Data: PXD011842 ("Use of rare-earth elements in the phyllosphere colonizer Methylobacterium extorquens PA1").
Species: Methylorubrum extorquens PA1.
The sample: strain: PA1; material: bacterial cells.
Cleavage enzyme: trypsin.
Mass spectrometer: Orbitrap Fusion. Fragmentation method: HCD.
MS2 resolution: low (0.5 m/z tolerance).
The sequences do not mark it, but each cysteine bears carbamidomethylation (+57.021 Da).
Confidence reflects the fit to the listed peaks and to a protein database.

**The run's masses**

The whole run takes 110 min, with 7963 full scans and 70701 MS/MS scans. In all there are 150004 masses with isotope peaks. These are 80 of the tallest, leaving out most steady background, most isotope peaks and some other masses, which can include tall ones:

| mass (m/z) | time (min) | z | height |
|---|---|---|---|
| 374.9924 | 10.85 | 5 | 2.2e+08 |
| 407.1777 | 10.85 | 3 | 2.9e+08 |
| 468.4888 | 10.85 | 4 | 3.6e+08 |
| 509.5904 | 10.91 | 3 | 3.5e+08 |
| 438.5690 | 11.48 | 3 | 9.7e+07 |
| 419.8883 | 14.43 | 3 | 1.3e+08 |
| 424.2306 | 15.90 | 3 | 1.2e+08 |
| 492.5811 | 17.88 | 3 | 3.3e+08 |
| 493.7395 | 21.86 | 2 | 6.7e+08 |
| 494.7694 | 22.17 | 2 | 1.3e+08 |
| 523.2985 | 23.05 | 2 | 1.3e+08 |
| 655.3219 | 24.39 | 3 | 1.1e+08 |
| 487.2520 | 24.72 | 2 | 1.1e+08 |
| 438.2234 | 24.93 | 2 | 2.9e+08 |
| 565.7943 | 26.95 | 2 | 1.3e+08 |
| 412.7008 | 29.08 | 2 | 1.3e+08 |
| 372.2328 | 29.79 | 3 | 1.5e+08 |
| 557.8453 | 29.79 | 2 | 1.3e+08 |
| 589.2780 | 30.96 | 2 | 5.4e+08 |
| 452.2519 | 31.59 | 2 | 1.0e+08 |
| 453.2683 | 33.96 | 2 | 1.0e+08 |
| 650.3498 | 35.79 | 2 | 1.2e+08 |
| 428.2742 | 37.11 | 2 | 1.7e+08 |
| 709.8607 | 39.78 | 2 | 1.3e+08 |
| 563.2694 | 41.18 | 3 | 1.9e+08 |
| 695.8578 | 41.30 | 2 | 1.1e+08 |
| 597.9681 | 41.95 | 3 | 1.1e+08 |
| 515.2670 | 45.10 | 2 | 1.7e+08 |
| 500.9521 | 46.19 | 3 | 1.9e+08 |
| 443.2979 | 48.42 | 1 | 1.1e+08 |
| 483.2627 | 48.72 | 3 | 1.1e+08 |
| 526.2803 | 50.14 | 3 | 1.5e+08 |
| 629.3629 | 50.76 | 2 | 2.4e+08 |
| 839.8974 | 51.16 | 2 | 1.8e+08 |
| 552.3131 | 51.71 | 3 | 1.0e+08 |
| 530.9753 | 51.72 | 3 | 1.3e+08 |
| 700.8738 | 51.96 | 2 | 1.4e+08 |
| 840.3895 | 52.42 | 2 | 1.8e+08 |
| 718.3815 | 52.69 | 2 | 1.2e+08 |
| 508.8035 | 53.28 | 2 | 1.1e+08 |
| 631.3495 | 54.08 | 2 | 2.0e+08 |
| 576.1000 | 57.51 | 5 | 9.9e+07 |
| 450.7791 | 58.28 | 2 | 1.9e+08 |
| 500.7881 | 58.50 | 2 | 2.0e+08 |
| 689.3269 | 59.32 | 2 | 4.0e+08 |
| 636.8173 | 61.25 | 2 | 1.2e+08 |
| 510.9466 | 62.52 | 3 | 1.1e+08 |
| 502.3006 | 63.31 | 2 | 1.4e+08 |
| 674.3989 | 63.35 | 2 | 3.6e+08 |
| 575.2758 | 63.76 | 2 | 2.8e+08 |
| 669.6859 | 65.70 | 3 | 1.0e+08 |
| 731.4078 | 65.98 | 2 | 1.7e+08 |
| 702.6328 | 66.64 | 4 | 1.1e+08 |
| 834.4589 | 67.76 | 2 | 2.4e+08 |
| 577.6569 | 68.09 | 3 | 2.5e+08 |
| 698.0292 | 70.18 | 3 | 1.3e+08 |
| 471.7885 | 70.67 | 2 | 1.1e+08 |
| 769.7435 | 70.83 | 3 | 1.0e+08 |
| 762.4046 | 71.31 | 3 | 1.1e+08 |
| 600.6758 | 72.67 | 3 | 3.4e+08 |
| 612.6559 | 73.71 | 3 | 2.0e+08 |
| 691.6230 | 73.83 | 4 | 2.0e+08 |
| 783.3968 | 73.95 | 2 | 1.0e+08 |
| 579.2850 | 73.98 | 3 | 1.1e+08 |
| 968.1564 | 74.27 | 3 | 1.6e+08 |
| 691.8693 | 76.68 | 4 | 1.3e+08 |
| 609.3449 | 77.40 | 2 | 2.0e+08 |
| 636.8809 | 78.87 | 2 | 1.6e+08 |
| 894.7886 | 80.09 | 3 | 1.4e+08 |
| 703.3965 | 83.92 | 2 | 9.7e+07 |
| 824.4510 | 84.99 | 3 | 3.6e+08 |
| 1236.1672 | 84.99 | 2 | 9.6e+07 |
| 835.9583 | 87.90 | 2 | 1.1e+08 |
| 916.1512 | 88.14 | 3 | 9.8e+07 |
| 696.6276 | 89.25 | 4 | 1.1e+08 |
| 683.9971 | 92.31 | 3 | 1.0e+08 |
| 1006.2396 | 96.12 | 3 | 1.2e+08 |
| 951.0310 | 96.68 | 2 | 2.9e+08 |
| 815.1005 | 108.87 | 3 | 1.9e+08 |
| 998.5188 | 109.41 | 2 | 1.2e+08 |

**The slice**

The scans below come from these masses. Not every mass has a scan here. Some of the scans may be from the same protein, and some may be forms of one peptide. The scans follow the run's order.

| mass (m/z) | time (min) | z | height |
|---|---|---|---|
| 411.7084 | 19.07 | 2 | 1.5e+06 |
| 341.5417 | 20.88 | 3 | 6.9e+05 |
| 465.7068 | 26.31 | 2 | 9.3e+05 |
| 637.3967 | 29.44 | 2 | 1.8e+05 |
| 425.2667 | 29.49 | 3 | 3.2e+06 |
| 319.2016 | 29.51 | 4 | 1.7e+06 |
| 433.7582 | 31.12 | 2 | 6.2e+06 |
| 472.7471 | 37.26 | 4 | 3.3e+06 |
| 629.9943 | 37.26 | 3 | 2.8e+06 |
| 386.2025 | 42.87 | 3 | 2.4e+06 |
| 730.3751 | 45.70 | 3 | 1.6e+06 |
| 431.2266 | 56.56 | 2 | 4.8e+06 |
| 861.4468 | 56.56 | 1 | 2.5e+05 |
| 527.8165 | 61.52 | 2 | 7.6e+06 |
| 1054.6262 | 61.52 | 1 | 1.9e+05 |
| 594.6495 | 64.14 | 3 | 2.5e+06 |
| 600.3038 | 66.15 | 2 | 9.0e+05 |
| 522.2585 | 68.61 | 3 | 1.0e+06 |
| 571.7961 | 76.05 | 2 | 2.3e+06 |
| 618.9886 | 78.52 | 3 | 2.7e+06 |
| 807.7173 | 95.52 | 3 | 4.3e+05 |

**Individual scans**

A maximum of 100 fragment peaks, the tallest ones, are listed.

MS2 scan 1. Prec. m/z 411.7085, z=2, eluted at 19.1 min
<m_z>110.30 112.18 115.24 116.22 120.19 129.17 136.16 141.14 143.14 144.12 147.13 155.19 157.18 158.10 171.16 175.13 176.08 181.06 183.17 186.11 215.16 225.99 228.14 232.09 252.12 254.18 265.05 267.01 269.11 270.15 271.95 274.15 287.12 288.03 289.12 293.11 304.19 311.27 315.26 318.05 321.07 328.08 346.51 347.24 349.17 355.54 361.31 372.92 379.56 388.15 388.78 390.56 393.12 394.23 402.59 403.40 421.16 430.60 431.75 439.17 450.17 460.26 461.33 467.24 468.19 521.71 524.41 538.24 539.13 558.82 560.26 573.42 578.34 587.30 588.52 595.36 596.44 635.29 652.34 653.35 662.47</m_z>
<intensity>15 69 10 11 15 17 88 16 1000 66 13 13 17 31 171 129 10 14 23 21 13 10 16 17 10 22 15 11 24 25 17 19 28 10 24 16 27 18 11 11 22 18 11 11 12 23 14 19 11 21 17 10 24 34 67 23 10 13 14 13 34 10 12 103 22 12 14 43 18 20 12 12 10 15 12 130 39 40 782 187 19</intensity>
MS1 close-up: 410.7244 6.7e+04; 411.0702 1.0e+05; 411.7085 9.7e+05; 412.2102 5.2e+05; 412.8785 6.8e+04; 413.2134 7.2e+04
Best hit: GLGGAYER, probability 99%
From: MxaR protein, predicted ATPase (mxaR, A0A2N9AKL9, Methylorubrum extorquens)
Interpreted peaks: {"y1": 175.13, "y2": 304.19, "y3": 467.24, "y4": 538.24, "y5": 595.36, "y6": 652.34, "b2": 171.16, "y1-NH3": 158.10, "y2-NH3": 287.12, "y3-NH3": 450.17, "y6-NH3": 635.29, "a2": 143.14, "imm(Y)": 136.16, "y3 M+1": 468.19, "y4 M+1": 539.13, "y5 M+1": 596.44, "y6 M+1": 653.35}

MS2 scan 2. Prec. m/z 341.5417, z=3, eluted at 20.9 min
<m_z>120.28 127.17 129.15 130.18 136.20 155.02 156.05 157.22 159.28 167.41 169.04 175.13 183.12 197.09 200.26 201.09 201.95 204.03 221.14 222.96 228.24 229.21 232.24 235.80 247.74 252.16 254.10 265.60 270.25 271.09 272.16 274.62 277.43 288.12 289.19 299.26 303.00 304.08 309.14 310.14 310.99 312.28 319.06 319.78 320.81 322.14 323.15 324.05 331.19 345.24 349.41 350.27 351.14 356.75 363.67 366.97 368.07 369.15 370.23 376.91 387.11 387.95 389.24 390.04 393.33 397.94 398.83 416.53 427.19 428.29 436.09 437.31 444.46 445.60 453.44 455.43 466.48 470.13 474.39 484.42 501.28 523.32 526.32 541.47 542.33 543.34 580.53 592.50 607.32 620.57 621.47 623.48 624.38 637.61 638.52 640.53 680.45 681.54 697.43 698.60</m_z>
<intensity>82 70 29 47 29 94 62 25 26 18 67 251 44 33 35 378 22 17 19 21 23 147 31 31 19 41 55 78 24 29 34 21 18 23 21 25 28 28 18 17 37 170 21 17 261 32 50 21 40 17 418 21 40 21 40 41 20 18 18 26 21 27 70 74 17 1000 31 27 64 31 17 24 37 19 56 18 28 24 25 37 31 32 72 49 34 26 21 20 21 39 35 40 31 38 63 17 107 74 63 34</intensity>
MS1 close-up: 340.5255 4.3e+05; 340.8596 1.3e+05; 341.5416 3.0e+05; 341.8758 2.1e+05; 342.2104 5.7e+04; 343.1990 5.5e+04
Best hit: VEPGPVLRR, probability 99%
From: MxaR protein, predicted ATPase (mxaR, A0A2N9AKL9, Methylorubrum extorquens)
Interpreted peaks: {"y1": 175.13, "y2": 331.19, "y5++": 320.81, "y6": 697.43, "y6++": 349.41, "y7++": 397.94, "b2": 229.21, "y6-NH3": 680.45, "a2": 201.09, "y6 M+1": 698.60}

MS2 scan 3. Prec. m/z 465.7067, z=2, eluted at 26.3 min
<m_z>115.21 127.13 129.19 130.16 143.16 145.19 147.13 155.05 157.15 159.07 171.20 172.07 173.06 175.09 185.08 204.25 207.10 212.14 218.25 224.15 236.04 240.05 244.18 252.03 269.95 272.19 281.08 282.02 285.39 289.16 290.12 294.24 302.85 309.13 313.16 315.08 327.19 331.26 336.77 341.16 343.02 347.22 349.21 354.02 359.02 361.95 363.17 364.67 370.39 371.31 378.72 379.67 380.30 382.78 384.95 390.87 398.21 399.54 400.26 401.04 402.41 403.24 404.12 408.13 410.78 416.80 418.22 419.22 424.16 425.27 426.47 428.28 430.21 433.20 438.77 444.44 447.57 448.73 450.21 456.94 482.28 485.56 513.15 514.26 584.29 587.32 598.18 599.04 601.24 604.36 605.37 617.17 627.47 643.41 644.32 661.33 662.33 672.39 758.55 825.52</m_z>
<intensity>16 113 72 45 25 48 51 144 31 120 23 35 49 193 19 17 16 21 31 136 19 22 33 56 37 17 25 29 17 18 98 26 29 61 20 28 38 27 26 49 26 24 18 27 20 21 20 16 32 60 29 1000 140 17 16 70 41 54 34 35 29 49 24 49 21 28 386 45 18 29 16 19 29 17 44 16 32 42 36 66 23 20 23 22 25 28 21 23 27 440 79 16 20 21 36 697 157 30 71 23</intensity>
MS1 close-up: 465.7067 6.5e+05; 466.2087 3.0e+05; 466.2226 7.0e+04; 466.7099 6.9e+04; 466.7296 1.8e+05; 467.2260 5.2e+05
Best hit: DGPGWQDR, probability 99%
From: BrnA antitoxin of type II toxin-antitoxin system (TK0001_1921, A0A2N9AML8, Methylorubrum extorquens)
Interpreted peaks: {"y1": 175.09, "y2": 290.12, "y3": 418.22, "y4": 604.36, "y5": 661.33, "y6++": 379.67, "b2": 173.06, "b4": 327.19, "b5": 513.15, "y1-H2O": 157.15, "y3-H2O": 400.26, "y4-NH3": 587.32, "y5-NH3": 644.32, "b2-H2O": 155.05, "b3-H2O": 252.03, "b4-H2O": 309.13, "imm(W)": 159.07, "y3 M+1": 419.22, "y4 M+1": 605.37, "y5 M+1": 662.33}

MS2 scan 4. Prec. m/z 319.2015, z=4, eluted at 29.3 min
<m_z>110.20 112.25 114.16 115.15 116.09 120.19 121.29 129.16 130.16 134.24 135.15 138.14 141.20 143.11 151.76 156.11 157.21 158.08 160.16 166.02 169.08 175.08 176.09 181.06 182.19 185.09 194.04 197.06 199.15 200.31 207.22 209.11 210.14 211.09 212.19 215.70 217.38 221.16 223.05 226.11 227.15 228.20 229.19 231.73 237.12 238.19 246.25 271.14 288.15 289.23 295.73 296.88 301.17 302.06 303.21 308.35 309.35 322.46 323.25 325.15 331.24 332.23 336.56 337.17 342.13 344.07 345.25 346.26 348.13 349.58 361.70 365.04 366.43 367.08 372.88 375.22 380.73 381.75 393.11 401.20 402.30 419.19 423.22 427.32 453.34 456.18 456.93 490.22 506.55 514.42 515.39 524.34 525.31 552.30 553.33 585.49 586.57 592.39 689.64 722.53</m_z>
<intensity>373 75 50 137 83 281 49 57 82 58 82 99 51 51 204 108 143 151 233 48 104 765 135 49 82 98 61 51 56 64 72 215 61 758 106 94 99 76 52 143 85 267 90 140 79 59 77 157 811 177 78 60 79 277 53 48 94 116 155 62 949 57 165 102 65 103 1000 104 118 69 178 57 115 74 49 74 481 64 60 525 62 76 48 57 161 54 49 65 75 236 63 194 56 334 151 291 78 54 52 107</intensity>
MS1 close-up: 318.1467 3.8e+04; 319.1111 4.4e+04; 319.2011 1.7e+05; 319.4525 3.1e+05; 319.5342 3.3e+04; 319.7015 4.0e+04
Best hit: ARPQVHALLLR, probability 99%
From: MxaR protein, predicted ATPase (mxaR, A0A2N9AKL9, Methylorubrum extorquens)
Interpreted peaks: {"y1": 175.08, "y2": 288.15, "y3": 401.20, "y4": 514.42, "y5": 585.49, "y6": 722.53, "y6++": 361.70, "b2": 228.20, "b3": 325.15, "b4": 453.34, "b5": 552.30, "b6++": 345.25, "b7++": 380.73, "y1-NH3": 158.08, "y2-NH3": 271.14, "b2-NH3": 211.09, "imm(H)": 110.20, "y3 M+1": 402.30, "y4 M+1": 515.39, "b5 M+1": 553.33, "y5 M+1": 586.57}

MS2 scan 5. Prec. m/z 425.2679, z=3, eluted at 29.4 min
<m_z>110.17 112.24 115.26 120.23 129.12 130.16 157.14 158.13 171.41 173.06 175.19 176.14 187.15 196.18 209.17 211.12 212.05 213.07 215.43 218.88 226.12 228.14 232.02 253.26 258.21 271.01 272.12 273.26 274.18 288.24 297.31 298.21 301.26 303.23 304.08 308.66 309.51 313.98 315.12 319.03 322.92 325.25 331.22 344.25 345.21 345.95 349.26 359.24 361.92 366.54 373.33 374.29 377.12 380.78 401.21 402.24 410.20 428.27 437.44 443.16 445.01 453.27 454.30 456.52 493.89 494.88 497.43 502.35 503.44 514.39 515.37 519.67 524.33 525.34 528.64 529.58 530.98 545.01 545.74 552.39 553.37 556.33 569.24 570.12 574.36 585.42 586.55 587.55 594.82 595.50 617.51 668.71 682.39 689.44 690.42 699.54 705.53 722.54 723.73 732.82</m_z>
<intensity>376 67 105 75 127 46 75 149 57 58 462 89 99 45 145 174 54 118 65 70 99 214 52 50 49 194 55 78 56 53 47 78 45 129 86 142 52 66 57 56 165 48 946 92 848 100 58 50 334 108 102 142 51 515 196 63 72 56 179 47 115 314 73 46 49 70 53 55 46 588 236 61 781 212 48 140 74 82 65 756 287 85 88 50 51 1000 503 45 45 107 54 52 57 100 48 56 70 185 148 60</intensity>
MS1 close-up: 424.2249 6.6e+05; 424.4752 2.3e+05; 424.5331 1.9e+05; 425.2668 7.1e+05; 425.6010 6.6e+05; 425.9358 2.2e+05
The same neutral mass as scan 4, at another charge and at about the same time. The peaks in common include scan 4's b7++, y1, y2, y3, y4, y5, y6 and y6++.
Best hit: ARPQVHALLLR, probability 99%
From: MxaR protein, predicted ATPase (mxaR, A0A2N9AKL9, Methylorubrum extorquens)
Interpreted peaks: {"y1": 175.19, "y2": 288.24, "y3": 401.21, "y4": 514.39, "y5": 585.42, "y6": 722.54, "y6++": 361.92, "y9++": 524.33, "b2": 228.14, "b3": 325.25, "b4": 453.27, "b5": 552.39, "b6": 689.44, "b6++": 345.21, "b7++": 380.78, "b8++": 437.44, "y1-H2O": 157.14, "y1-NH3": 158.13, "b2-NH3": 211.12, "imm(H)": 110.17, "y3 M+1": 402.24, "b4 M+1": 454.30, "y4 M+1": 515.37, "b5 M+1": 553.37, "y5 M+1": 586.55, "b6 M+1": 690.42}

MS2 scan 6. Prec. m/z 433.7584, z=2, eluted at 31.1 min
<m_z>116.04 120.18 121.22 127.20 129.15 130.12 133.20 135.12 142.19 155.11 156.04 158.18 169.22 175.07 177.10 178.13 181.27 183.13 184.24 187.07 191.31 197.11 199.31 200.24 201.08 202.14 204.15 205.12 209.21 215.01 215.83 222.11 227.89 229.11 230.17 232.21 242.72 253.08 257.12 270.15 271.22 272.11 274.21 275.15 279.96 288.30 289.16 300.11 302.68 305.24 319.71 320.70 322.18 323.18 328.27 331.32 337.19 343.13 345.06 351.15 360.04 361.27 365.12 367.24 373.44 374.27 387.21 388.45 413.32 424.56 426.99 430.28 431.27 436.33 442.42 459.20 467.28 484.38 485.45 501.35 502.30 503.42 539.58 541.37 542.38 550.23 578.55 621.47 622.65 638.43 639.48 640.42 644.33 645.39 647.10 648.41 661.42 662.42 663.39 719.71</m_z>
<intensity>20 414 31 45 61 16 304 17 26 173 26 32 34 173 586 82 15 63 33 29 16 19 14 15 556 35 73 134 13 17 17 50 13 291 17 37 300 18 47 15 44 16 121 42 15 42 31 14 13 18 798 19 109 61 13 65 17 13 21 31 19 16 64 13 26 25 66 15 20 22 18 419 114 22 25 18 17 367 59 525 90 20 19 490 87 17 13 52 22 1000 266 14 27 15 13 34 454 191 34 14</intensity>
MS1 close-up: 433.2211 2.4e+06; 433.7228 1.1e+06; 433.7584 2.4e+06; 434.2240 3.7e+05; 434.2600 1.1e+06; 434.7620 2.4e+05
Compared with scan 2, this peptide measures about 156.10 Da lighter. Recurring here: that scan's b2 and y1. Moved by the same mass, divided by the ion's charge: scan 2's y5++ to 242.72 (y4++ here), y6 to 541.37 (y5 here), y7++ to 319.71 (y6++ here).
Best hit: VEPGPVLR, probability 99%
From: MxaR protein, predicted ATPase (mxaR, A0A2N9AKL9, Methylorubrum extorquens)
Interpreted peaks: {"y1": 175.07, "y2": 288.30, "y3": 387.21, "y4": 484.38, "y4++": 242.72, "y5": 541.37, "y6": 638.43, "y6++": 319.71, "b2": 229.11, "y1-NH3": 158.18, "y6-NH3": 621.47, "b4-H2O": 365.12, "a2": 201.08, "y4 M+1": 485.45, "y5 M+1": 542.38, "y6-NH3 M+1": 622.65, "y6 M+1": 639.48}

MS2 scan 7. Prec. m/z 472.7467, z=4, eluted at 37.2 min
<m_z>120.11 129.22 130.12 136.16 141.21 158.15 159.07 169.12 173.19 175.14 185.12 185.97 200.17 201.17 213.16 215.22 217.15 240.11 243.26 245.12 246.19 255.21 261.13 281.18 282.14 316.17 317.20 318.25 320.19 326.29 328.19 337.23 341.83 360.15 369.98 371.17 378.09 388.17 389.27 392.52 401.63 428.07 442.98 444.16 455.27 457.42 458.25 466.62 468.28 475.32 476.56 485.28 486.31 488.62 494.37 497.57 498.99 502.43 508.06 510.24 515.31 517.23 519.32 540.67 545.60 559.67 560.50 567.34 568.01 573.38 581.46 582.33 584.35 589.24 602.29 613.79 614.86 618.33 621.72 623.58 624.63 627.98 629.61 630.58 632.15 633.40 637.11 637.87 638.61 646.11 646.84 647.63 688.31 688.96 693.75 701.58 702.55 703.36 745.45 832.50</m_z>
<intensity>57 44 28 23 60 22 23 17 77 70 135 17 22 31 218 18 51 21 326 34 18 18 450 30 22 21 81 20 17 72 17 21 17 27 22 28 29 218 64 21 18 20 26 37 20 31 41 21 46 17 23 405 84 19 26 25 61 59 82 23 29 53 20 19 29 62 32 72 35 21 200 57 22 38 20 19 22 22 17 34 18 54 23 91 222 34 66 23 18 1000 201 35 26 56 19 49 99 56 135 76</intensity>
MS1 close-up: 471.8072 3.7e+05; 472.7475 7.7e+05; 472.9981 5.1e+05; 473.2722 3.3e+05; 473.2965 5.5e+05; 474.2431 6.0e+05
Best hit: NRVEREETFELPAAAR, probability 99%
From: MxaR protein, predicted ATPase (mxaR, A0A2N9AKL9, Methylorubrum extorquens)
Interpreted peaks: {"y1": 175.14, "y3": 317.20, "y4": 388.17, "y5": 485.28, "b8++": 508.06, "b9++": 581.46, "b10++": 646.11, "b11++": 702.55, "y5++ or a2": 243.26, "imm(F)": 120.11, "y4 M+1": 389.27, "y5 M+1": 486.31}

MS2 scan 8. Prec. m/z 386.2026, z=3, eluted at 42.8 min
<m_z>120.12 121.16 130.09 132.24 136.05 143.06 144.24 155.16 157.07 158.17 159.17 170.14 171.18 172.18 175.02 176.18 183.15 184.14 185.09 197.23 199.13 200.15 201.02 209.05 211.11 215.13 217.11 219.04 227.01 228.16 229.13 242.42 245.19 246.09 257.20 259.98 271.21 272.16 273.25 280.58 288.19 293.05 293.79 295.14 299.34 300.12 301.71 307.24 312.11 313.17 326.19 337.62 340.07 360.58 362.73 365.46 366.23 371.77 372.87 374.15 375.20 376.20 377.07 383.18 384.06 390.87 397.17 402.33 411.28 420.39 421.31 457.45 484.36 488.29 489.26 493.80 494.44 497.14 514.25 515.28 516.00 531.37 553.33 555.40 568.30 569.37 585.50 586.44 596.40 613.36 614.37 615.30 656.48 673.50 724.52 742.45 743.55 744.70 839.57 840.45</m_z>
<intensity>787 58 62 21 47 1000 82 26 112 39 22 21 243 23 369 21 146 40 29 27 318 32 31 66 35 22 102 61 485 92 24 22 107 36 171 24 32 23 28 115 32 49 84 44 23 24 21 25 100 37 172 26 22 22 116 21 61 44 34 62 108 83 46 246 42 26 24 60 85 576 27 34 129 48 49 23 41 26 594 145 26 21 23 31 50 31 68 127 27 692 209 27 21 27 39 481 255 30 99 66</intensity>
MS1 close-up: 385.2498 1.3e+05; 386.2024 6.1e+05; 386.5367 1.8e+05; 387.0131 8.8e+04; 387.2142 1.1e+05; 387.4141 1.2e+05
Best hit: AVFPEVMAHR, probability 99%
From: MxaR protein, predicted ATPase (mxaR, A0A2N9AKL9, Methylorubrum extorquens)
Interpreted peaks: {"y1": 175.02, "y2": 312.11, "y3": 383.18, "y4": 514.25, "y5": 613.36, "y6": 742.45, "y7": 839.57, "y7++": 420.39, "y7+++": 280.58, "b2": 171.18, "y7-H2O++": 411.28, "a2": 143.06, "y1-H2O or y2++": 157.07, "y9+++ or y6-H2O++": 362.73, "imm(F)": 120.12, "y3 M+1": 384.06, "y4 M+1": 515.28, "y5 M+1": 614.37, "y6 M+1": 743.55, "y7 M+1": 840.45}

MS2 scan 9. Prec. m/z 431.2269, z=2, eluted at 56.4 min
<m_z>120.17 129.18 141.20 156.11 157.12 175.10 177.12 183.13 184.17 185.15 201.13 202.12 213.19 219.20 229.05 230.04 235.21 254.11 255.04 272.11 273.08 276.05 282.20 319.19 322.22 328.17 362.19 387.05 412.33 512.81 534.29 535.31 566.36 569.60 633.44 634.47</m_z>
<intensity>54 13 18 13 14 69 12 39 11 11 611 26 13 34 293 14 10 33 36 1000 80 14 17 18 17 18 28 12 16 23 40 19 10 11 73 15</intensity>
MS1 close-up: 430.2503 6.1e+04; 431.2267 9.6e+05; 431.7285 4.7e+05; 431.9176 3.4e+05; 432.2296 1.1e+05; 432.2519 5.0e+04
Best hit: DLVFDPR, probability 99%
From: MxaR protein, predicted ATPase (mxaR, A0A2N9AKL9, Methylorubrum extorquens)
Interpreted peaks: {"y1": 175.10, "y2": 272.11, "y4": 534.29, "y5": 633.44, "b2": 229.05, "y2-H2O": 254.11, "y2-NH3": 255.04, "a2": 201.13, "imm(F)": 120.17, "y4 M+1": 535.31, "y5 M+1": 634.47}

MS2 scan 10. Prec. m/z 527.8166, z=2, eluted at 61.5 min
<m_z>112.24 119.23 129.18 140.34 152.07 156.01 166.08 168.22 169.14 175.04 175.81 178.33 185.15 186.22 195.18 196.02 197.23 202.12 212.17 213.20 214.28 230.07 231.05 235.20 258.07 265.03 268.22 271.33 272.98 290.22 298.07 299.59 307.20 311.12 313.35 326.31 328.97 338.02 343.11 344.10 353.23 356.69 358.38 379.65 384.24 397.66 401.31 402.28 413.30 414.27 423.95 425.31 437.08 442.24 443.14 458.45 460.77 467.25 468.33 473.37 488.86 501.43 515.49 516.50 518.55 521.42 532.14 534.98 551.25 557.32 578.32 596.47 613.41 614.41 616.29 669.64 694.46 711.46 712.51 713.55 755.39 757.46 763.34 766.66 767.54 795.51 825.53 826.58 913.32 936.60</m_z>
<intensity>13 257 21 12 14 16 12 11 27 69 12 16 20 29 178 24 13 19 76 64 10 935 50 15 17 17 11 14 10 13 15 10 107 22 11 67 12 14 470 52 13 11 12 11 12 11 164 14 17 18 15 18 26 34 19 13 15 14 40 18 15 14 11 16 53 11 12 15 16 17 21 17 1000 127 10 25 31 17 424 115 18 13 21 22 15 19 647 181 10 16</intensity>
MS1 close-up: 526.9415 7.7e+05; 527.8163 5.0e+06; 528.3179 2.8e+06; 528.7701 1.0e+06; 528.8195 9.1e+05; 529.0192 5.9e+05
Best hit: TQIVPDLIR, probability 99%
From: MxaR protein, predicted ATPase (mxaR, A0A2N9AKL9, Methylorubrum extorquens)
Interpreted peaks: {"y1": 175.04, "y3": 401.31, "y5": 613.41, "y5++": 307.20, "y6": 712.51, "y7": 825.53, "b2": 230.07, "b3": 343.11, "b4": 442.24, "y6-H2O": 694.46, "y8-H2O++": 468.33, "b2-H2O": 212.17, "b3-NH3": 326.31, "y3 M+1": 402.28, "y5 M+1": 614.41, "y6 M+1": 713.55, "y7 M+1": 826.58}

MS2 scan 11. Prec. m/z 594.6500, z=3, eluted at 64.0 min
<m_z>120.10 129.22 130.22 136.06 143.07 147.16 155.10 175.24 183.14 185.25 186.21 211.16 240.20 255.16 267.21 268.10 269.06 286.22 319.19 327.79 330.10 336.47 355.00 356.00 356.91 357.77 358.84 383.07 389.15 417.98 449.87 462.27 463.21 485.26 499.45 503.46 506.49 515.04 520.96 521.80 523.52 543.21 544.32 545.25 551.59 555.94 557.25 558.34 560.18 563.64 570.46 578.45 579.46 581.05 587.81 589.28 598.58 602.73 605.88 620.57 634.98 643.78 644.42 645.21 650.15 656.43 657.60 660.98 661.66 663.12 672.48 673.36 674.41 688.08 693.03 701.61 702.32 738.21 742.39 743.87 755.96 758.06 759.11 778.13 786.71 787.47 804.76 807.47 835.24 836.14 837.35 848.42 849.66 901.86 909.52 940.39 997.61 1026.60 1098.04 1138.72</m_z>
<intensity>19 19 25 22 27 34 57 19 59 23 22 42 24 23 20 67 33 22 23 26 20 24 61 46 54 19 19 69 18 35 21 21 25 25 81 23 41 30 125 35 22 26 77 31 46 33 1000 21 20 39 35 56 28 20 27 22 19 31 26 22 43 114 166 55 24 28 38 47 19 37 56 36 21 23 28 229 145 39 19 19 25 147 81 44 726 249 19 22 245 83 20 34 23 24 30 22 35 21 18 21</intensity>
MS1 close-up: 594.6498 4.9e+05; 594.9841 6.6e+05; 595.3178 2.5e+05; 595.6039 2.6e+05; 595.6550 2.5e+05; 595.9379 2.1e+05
Best hit: LPGIDMDRLVQGGASPR, probability 99%
From: MxaR protein, predicted ATPase (mxaR, A0A2N9AKL9, Methylorubrum extorquens)
Interpreted peaks: {"y6": 544.32, "y7": 672.48, "y10++": 520.96, "y11++": 578.45, "y12++": 643.78, "y13++": 701.61, "y14++": 758.06, "y15++": 786.71, "y16++": 835.24, "y16+++": 557.25, "b2": 211.16, "b3": 268.10, "b7": 742.39, "a2": 183.14, "a3": 240.20, "y6 M+1": 545.25}

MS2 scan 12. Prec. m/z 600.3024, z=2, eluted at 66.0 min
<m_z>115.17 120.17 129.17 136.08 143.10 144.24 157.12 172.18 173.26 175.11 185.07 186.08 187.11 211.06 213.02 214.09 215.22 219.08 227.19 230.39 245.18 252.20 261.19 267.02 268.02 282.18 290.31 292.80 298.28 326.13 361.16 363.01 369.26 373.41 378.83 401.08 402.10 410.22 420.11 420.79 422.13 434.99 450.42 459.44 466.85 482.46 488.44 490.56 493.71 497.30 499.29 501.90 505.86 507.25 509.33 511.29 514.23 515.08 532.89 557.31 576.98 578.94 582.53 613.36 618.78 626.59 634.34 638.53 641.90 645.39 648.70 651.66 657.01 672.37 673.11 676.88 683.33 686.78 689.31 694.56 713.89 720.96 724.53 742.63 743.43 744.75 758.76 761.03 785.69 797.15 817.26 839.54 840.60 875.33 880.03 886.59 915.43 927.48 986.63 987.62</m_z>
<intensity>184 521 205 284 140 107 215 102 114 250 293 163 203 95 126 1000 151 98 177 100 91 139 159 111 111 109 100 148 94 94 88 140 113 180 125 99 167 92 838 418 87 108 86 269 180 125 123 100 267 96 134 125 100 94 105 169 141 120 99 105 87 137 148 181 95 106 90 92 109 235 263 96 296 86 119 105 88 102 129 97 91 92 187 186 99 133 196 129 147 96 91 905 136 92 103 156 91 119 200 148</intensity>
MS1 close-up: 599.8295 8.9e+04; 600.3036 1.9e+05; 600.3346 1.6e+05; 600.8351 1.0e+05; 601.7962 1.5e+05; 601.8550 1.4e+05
Against scan 8, the neutral mass is about 43.00 Da heavier. Shared peaks include that scan's y1, y4, y5, y6, y7 and y7++. Moved by the same mass: scan 8's b2 to 214.09.
Best hit: (+43.01)-AVFPEVMAHR, probability 85%
From: MxaR protein, predicted ATPase (mxaR, A0A2N9AKL9, Methylorubrum extorquens)
Interpreted peaks: {"y1": 175.11, "y4": 514.23, "y5": 613.36, "y6": 742.63, "y7": 839.54, "y7++": 420.11, "y8": 986.63, "b1": 115.17, "b2": 214.09, "b3": 361.16, "imm(F)": 120.17, "y7 M+1": 840.60, "y8 M+1": 987.62}

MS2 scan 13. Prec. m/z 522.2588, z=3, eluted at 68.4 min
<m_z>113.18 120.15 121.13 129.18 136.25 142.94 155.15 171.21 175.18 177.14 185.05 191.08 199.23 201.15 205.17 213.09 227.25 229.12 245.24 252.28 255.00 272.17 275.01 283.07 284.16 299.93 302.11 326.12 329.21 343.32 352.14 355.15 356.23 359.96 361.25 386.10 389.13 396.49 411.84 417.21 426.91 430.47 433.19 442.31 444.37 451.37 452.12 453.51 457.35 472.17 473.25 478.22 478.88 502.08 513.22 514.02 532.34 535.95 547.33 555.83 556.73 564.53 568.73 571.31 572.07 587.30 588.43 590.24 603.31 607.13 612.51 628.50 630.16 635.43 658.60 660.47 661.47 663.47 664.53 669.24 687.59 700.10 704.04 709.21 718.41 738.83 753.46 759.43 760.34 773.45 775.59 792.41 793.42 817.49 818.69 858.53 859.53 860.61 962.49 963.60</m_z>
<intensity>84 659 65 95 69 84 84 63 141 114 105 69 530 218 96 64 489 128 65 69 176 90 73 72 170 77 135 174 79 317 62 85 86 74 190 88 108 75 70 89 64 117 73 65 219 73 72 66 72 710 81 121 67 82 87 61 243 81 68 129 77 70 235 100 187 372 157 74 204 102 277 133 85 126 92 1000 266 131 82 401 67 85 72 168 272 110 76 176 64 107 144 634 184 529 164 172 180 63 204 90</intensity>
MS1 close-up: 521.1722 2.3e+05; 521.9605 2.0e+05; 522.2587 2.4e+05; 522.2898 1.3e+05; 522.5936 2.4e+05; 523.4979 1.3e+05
Best hit: DRFLMEIGMEAPR, probability 99%
From: MxaR protein, predicted ATPase (mxaR, A0A2N9AKL9, Methylorubrum extorquens)
Interpreted peaks: {"y1": 175.18, "y3": 343.32, "y4": 472.17, "y5": 603.31, "y6": 660.47, "y7": 773.45, "b4": 532.34, "b6": 792.41, "b7++": 453.51, "b8": 962.49, "b9++": 547.33, "b7-H2O++": 444.37, "y2 or b2": 272.17, "imm(F)": 120.15, "y4 M+1": 473.25, "y6 M+1": 661.47, "b6 M+1": 793.42, "b8 M+1": 963.60}

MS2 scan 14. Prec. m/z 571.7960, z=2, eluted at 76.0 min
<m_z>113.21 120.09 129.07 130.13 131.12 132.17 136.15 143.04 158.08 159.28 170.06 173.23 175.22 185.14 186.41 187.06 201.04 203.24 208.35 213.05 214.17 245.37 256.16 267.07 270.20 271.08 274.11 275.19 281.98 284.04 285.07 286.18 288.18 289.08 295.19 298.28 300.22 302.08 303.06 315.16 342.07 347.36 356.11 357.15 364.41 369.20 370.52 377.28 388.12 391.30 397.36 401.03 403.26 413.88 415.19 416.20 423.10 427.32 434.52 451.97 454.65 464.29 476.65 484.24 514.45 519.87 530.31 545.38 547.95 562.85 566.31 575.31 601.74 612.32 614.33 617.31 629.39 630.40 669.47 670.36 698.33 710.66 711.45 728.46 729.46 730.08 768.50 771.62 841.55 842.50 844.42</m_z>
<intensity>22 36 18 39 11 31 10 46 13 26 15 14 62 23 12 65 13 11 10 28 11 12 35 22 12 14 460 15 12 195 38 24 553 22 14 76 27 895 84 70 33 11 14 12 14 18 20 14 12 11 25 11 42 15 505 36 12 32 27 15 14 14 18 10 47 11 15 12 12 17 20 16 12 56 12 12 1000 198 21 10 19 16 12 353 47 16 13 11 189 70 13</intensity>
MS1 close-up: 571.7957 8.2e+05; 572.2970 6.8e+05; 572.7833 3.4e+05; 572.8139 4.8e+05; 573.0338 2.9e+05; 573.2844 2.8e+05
Best hit: DWLVPEDIR, probability 99%
From: MxaR protein, predicted ATPase (mxaR, A0A2N9AKL9, Methylorubrum extorquens)
Interpreted peaks: {"y1": 175.22, "y2": 288.18, "y3": 403.26, "y5": 629.39, "y6": 728.46, "y7": 841.55, "b2": 302.08, "b3": 415.19, "y5-NH3": 612.32, "b2-H2O": 284.04, "b3-H2O": 397.36, "a2": 274.11, "imm(W)": 159.28, "b3 M+1": 416.20, "y5 M+1": 630.40, "y6 M+1": 729.46, "y7 M+1": 842.50}

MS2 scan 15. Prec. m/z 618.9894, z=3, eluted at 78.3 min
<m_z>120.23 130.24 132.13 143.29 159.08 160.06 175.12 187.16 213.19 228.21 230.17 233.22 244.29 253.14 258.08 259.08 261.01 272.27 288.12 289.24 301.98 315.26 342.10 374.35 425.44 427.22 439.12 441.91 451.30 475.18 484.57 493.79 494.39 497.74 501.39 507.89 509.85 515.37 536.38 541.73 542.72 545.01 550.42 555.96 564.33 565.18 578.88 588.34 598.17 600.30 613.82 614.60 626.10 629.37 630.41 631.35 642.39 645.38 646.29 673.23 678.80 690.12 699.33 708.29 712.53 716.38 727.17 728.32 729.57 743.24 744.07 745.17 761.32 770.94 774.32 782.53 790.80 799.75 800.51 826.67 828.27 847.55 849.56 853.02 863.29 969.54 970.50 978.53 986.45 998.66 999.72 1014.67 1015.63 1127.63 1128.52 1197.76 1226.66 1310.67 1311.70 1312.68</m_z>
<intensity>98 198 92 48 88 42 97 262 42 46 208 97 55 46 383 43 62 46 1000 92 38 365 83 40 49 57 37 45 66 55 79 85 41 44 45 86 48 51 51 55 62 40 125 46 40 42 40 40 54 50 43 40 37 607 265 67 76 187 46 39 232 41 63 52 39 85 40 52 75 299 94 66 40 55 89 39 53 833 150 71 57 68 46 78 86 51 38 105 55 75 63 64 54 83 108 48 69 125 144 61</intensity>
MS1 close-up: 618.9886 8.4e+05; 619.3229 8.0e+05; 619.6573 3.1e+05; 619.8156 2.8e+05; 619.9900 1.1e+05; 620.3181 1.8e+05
Compared with scan 14, the neutral mass is about 712.37 Da heavier. The peaks in common include that scan's y1, y2, y5 and y6. Moved by the same mass: scan 14's b3 to 1127.63 (b9 here).
Best hit: AWLEGRDWLVPEDIR, probability 99%
From: MxaR protein, predicted ATPase (mxaR, A0A2N9AKL9, Methylorubrum extorquens)
Interpreted peaks: {"y1": 175.12, "y2": 288.12, "y5": 629.37, "y5++": 315.26, "y6": 728.32, "y11++": 678.80, "y12++": 743.24, "y13++": 799.75, "b2": 258.08, "b7": 828.27, "b8++": 507.89, "b9": 1127.63, "b9++": 564.33, "b10": 1226.66, "b10++": 613.82, "a2": 230.17, "imm(W)": 159.08, "y5 M+1": 630.41}

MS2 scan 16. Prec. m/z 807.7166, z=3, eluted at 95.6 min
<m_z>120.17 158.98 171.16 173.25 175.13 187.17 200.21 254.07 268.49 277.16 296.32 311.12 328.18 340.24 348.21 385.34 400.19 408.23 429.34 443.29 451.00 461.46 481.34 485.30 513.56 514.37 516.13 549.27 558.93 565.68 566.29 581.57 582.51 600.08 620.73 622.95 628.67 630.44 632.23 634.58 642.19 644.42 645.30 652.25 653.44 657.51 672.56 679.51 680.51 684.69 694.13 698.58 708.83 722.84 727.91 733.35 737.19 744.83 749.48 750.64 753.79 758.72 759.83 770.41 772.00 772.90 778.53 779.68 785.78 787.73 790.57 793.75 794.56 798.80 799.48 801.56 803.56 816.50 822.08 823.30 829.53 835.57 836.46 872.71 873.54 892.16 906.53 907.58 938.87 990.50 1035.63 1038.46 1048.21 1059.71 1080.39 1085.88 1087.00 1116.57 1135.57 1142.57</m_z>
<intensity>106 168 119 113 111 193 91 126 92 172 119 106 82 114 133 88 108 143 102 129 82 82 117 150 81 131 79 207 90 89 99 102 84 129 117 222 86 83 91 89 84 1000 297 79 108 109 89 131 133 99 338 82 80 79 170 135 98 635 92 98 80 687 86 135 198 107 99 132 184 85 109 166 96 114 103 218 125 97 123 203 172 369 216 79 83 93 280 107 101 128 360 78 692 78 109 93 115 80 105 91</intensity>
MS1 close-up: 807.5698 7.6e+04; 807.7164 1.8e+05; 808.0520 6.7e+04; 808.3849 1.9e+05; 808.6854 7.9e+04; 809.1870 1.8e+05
Best hit: (+43.01)-FHDTDRLTEEVEAGVLDFER, probability 85%
From: MxaR protein, predicted ATPase (mxaR, A0A2N9AKL9, Methylorubrum extorquens)
Interpreted peaks: {"y1": 175.13, "y4": 566.29, "y5": 679.51, "y6": 778.53, "y7": 835.57, "y8": 906.53, "y9": 1035.63, "y19+++": 744.83, "b2": 328.18, "b3": 443.29, "b10++": 644.42, "b11++": 694.13, "b12++": 758.72, "b18++": 1059.71, "y18-H2O++": 1038.46, "imm(F)": 120.17, "y7 M+1": 836.46, "y8 M+1": 907.58}

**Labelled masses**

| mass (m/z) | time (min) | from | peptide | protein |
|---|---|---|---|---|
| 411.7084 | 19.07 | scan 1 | GLGGAYER | mxaR |
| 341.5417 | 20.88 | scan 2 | VEPGPVLRR | mxaR |
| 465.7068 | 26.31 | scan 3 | DGPGWQDR | BrnA antitoxin of type II toxin-antitoxin system (A0A2N9AML8) |
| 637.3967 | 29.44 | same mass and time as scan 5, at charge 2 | ARPQVHALLLR | mxaR |
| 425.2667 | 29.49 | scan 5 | ARPQVHALLLR | mxaR |
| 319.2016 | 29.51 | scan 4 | ARPQVHALLLR | mxaR |
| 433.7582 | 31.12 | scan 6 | VEPGPVLR | mxaR |
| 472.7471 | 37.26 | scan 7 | NRVEREETFELPAAAR | mxaR |
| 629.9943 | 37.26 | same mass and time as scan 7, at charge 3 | NRVEREETFELPAAAR | mxaR |
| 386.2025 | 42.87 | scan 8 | AVFPEVMAHR | mxaR |
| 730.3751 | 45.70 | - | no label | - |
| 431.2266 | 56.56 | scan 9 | DLVFDPR | mxaR |
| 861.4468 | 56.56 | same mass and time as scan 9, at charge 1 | DLVFDPR | mxaR |
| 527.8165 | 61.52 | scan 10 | TQIVPDLIR | mxaR |
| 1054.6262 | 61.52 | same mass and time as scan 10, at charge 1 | TQIVPDLIR | mxaR |
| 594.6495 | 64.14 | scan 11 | LPGIDMDRLVQGGASPR | mxaR |
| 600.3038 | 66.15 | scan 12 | (+43.01)-AVFPEVMAHR | mxaR |
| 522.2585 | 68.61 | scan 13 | DRFLMEIGMEAPR | mxaR |
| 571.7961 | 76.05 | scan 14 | DWLVPEDIR | mxaR |
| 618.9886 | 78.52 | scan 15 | AWLEGRDWLVPEDIR | mxaR |
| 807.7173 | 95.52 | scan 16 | (+43.01)-FHDTDRLTEEVEAGVLDFER | mxaR |

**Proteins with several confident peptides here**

- Scans 1, 2, 4, 5, 6, 7, 8, 9, 10, 11, 12, 13, 14, 15 and 16: 13 peptides of MxaR protein, predicted ATPase (mxaR, A0A2N9AKL9, Methylorubrum extorquens). These scans cover residues 69-76, 102-110, 125-135, 161-189, 196-222, 261-277, 290-314 and 326-334 of its 343 residues.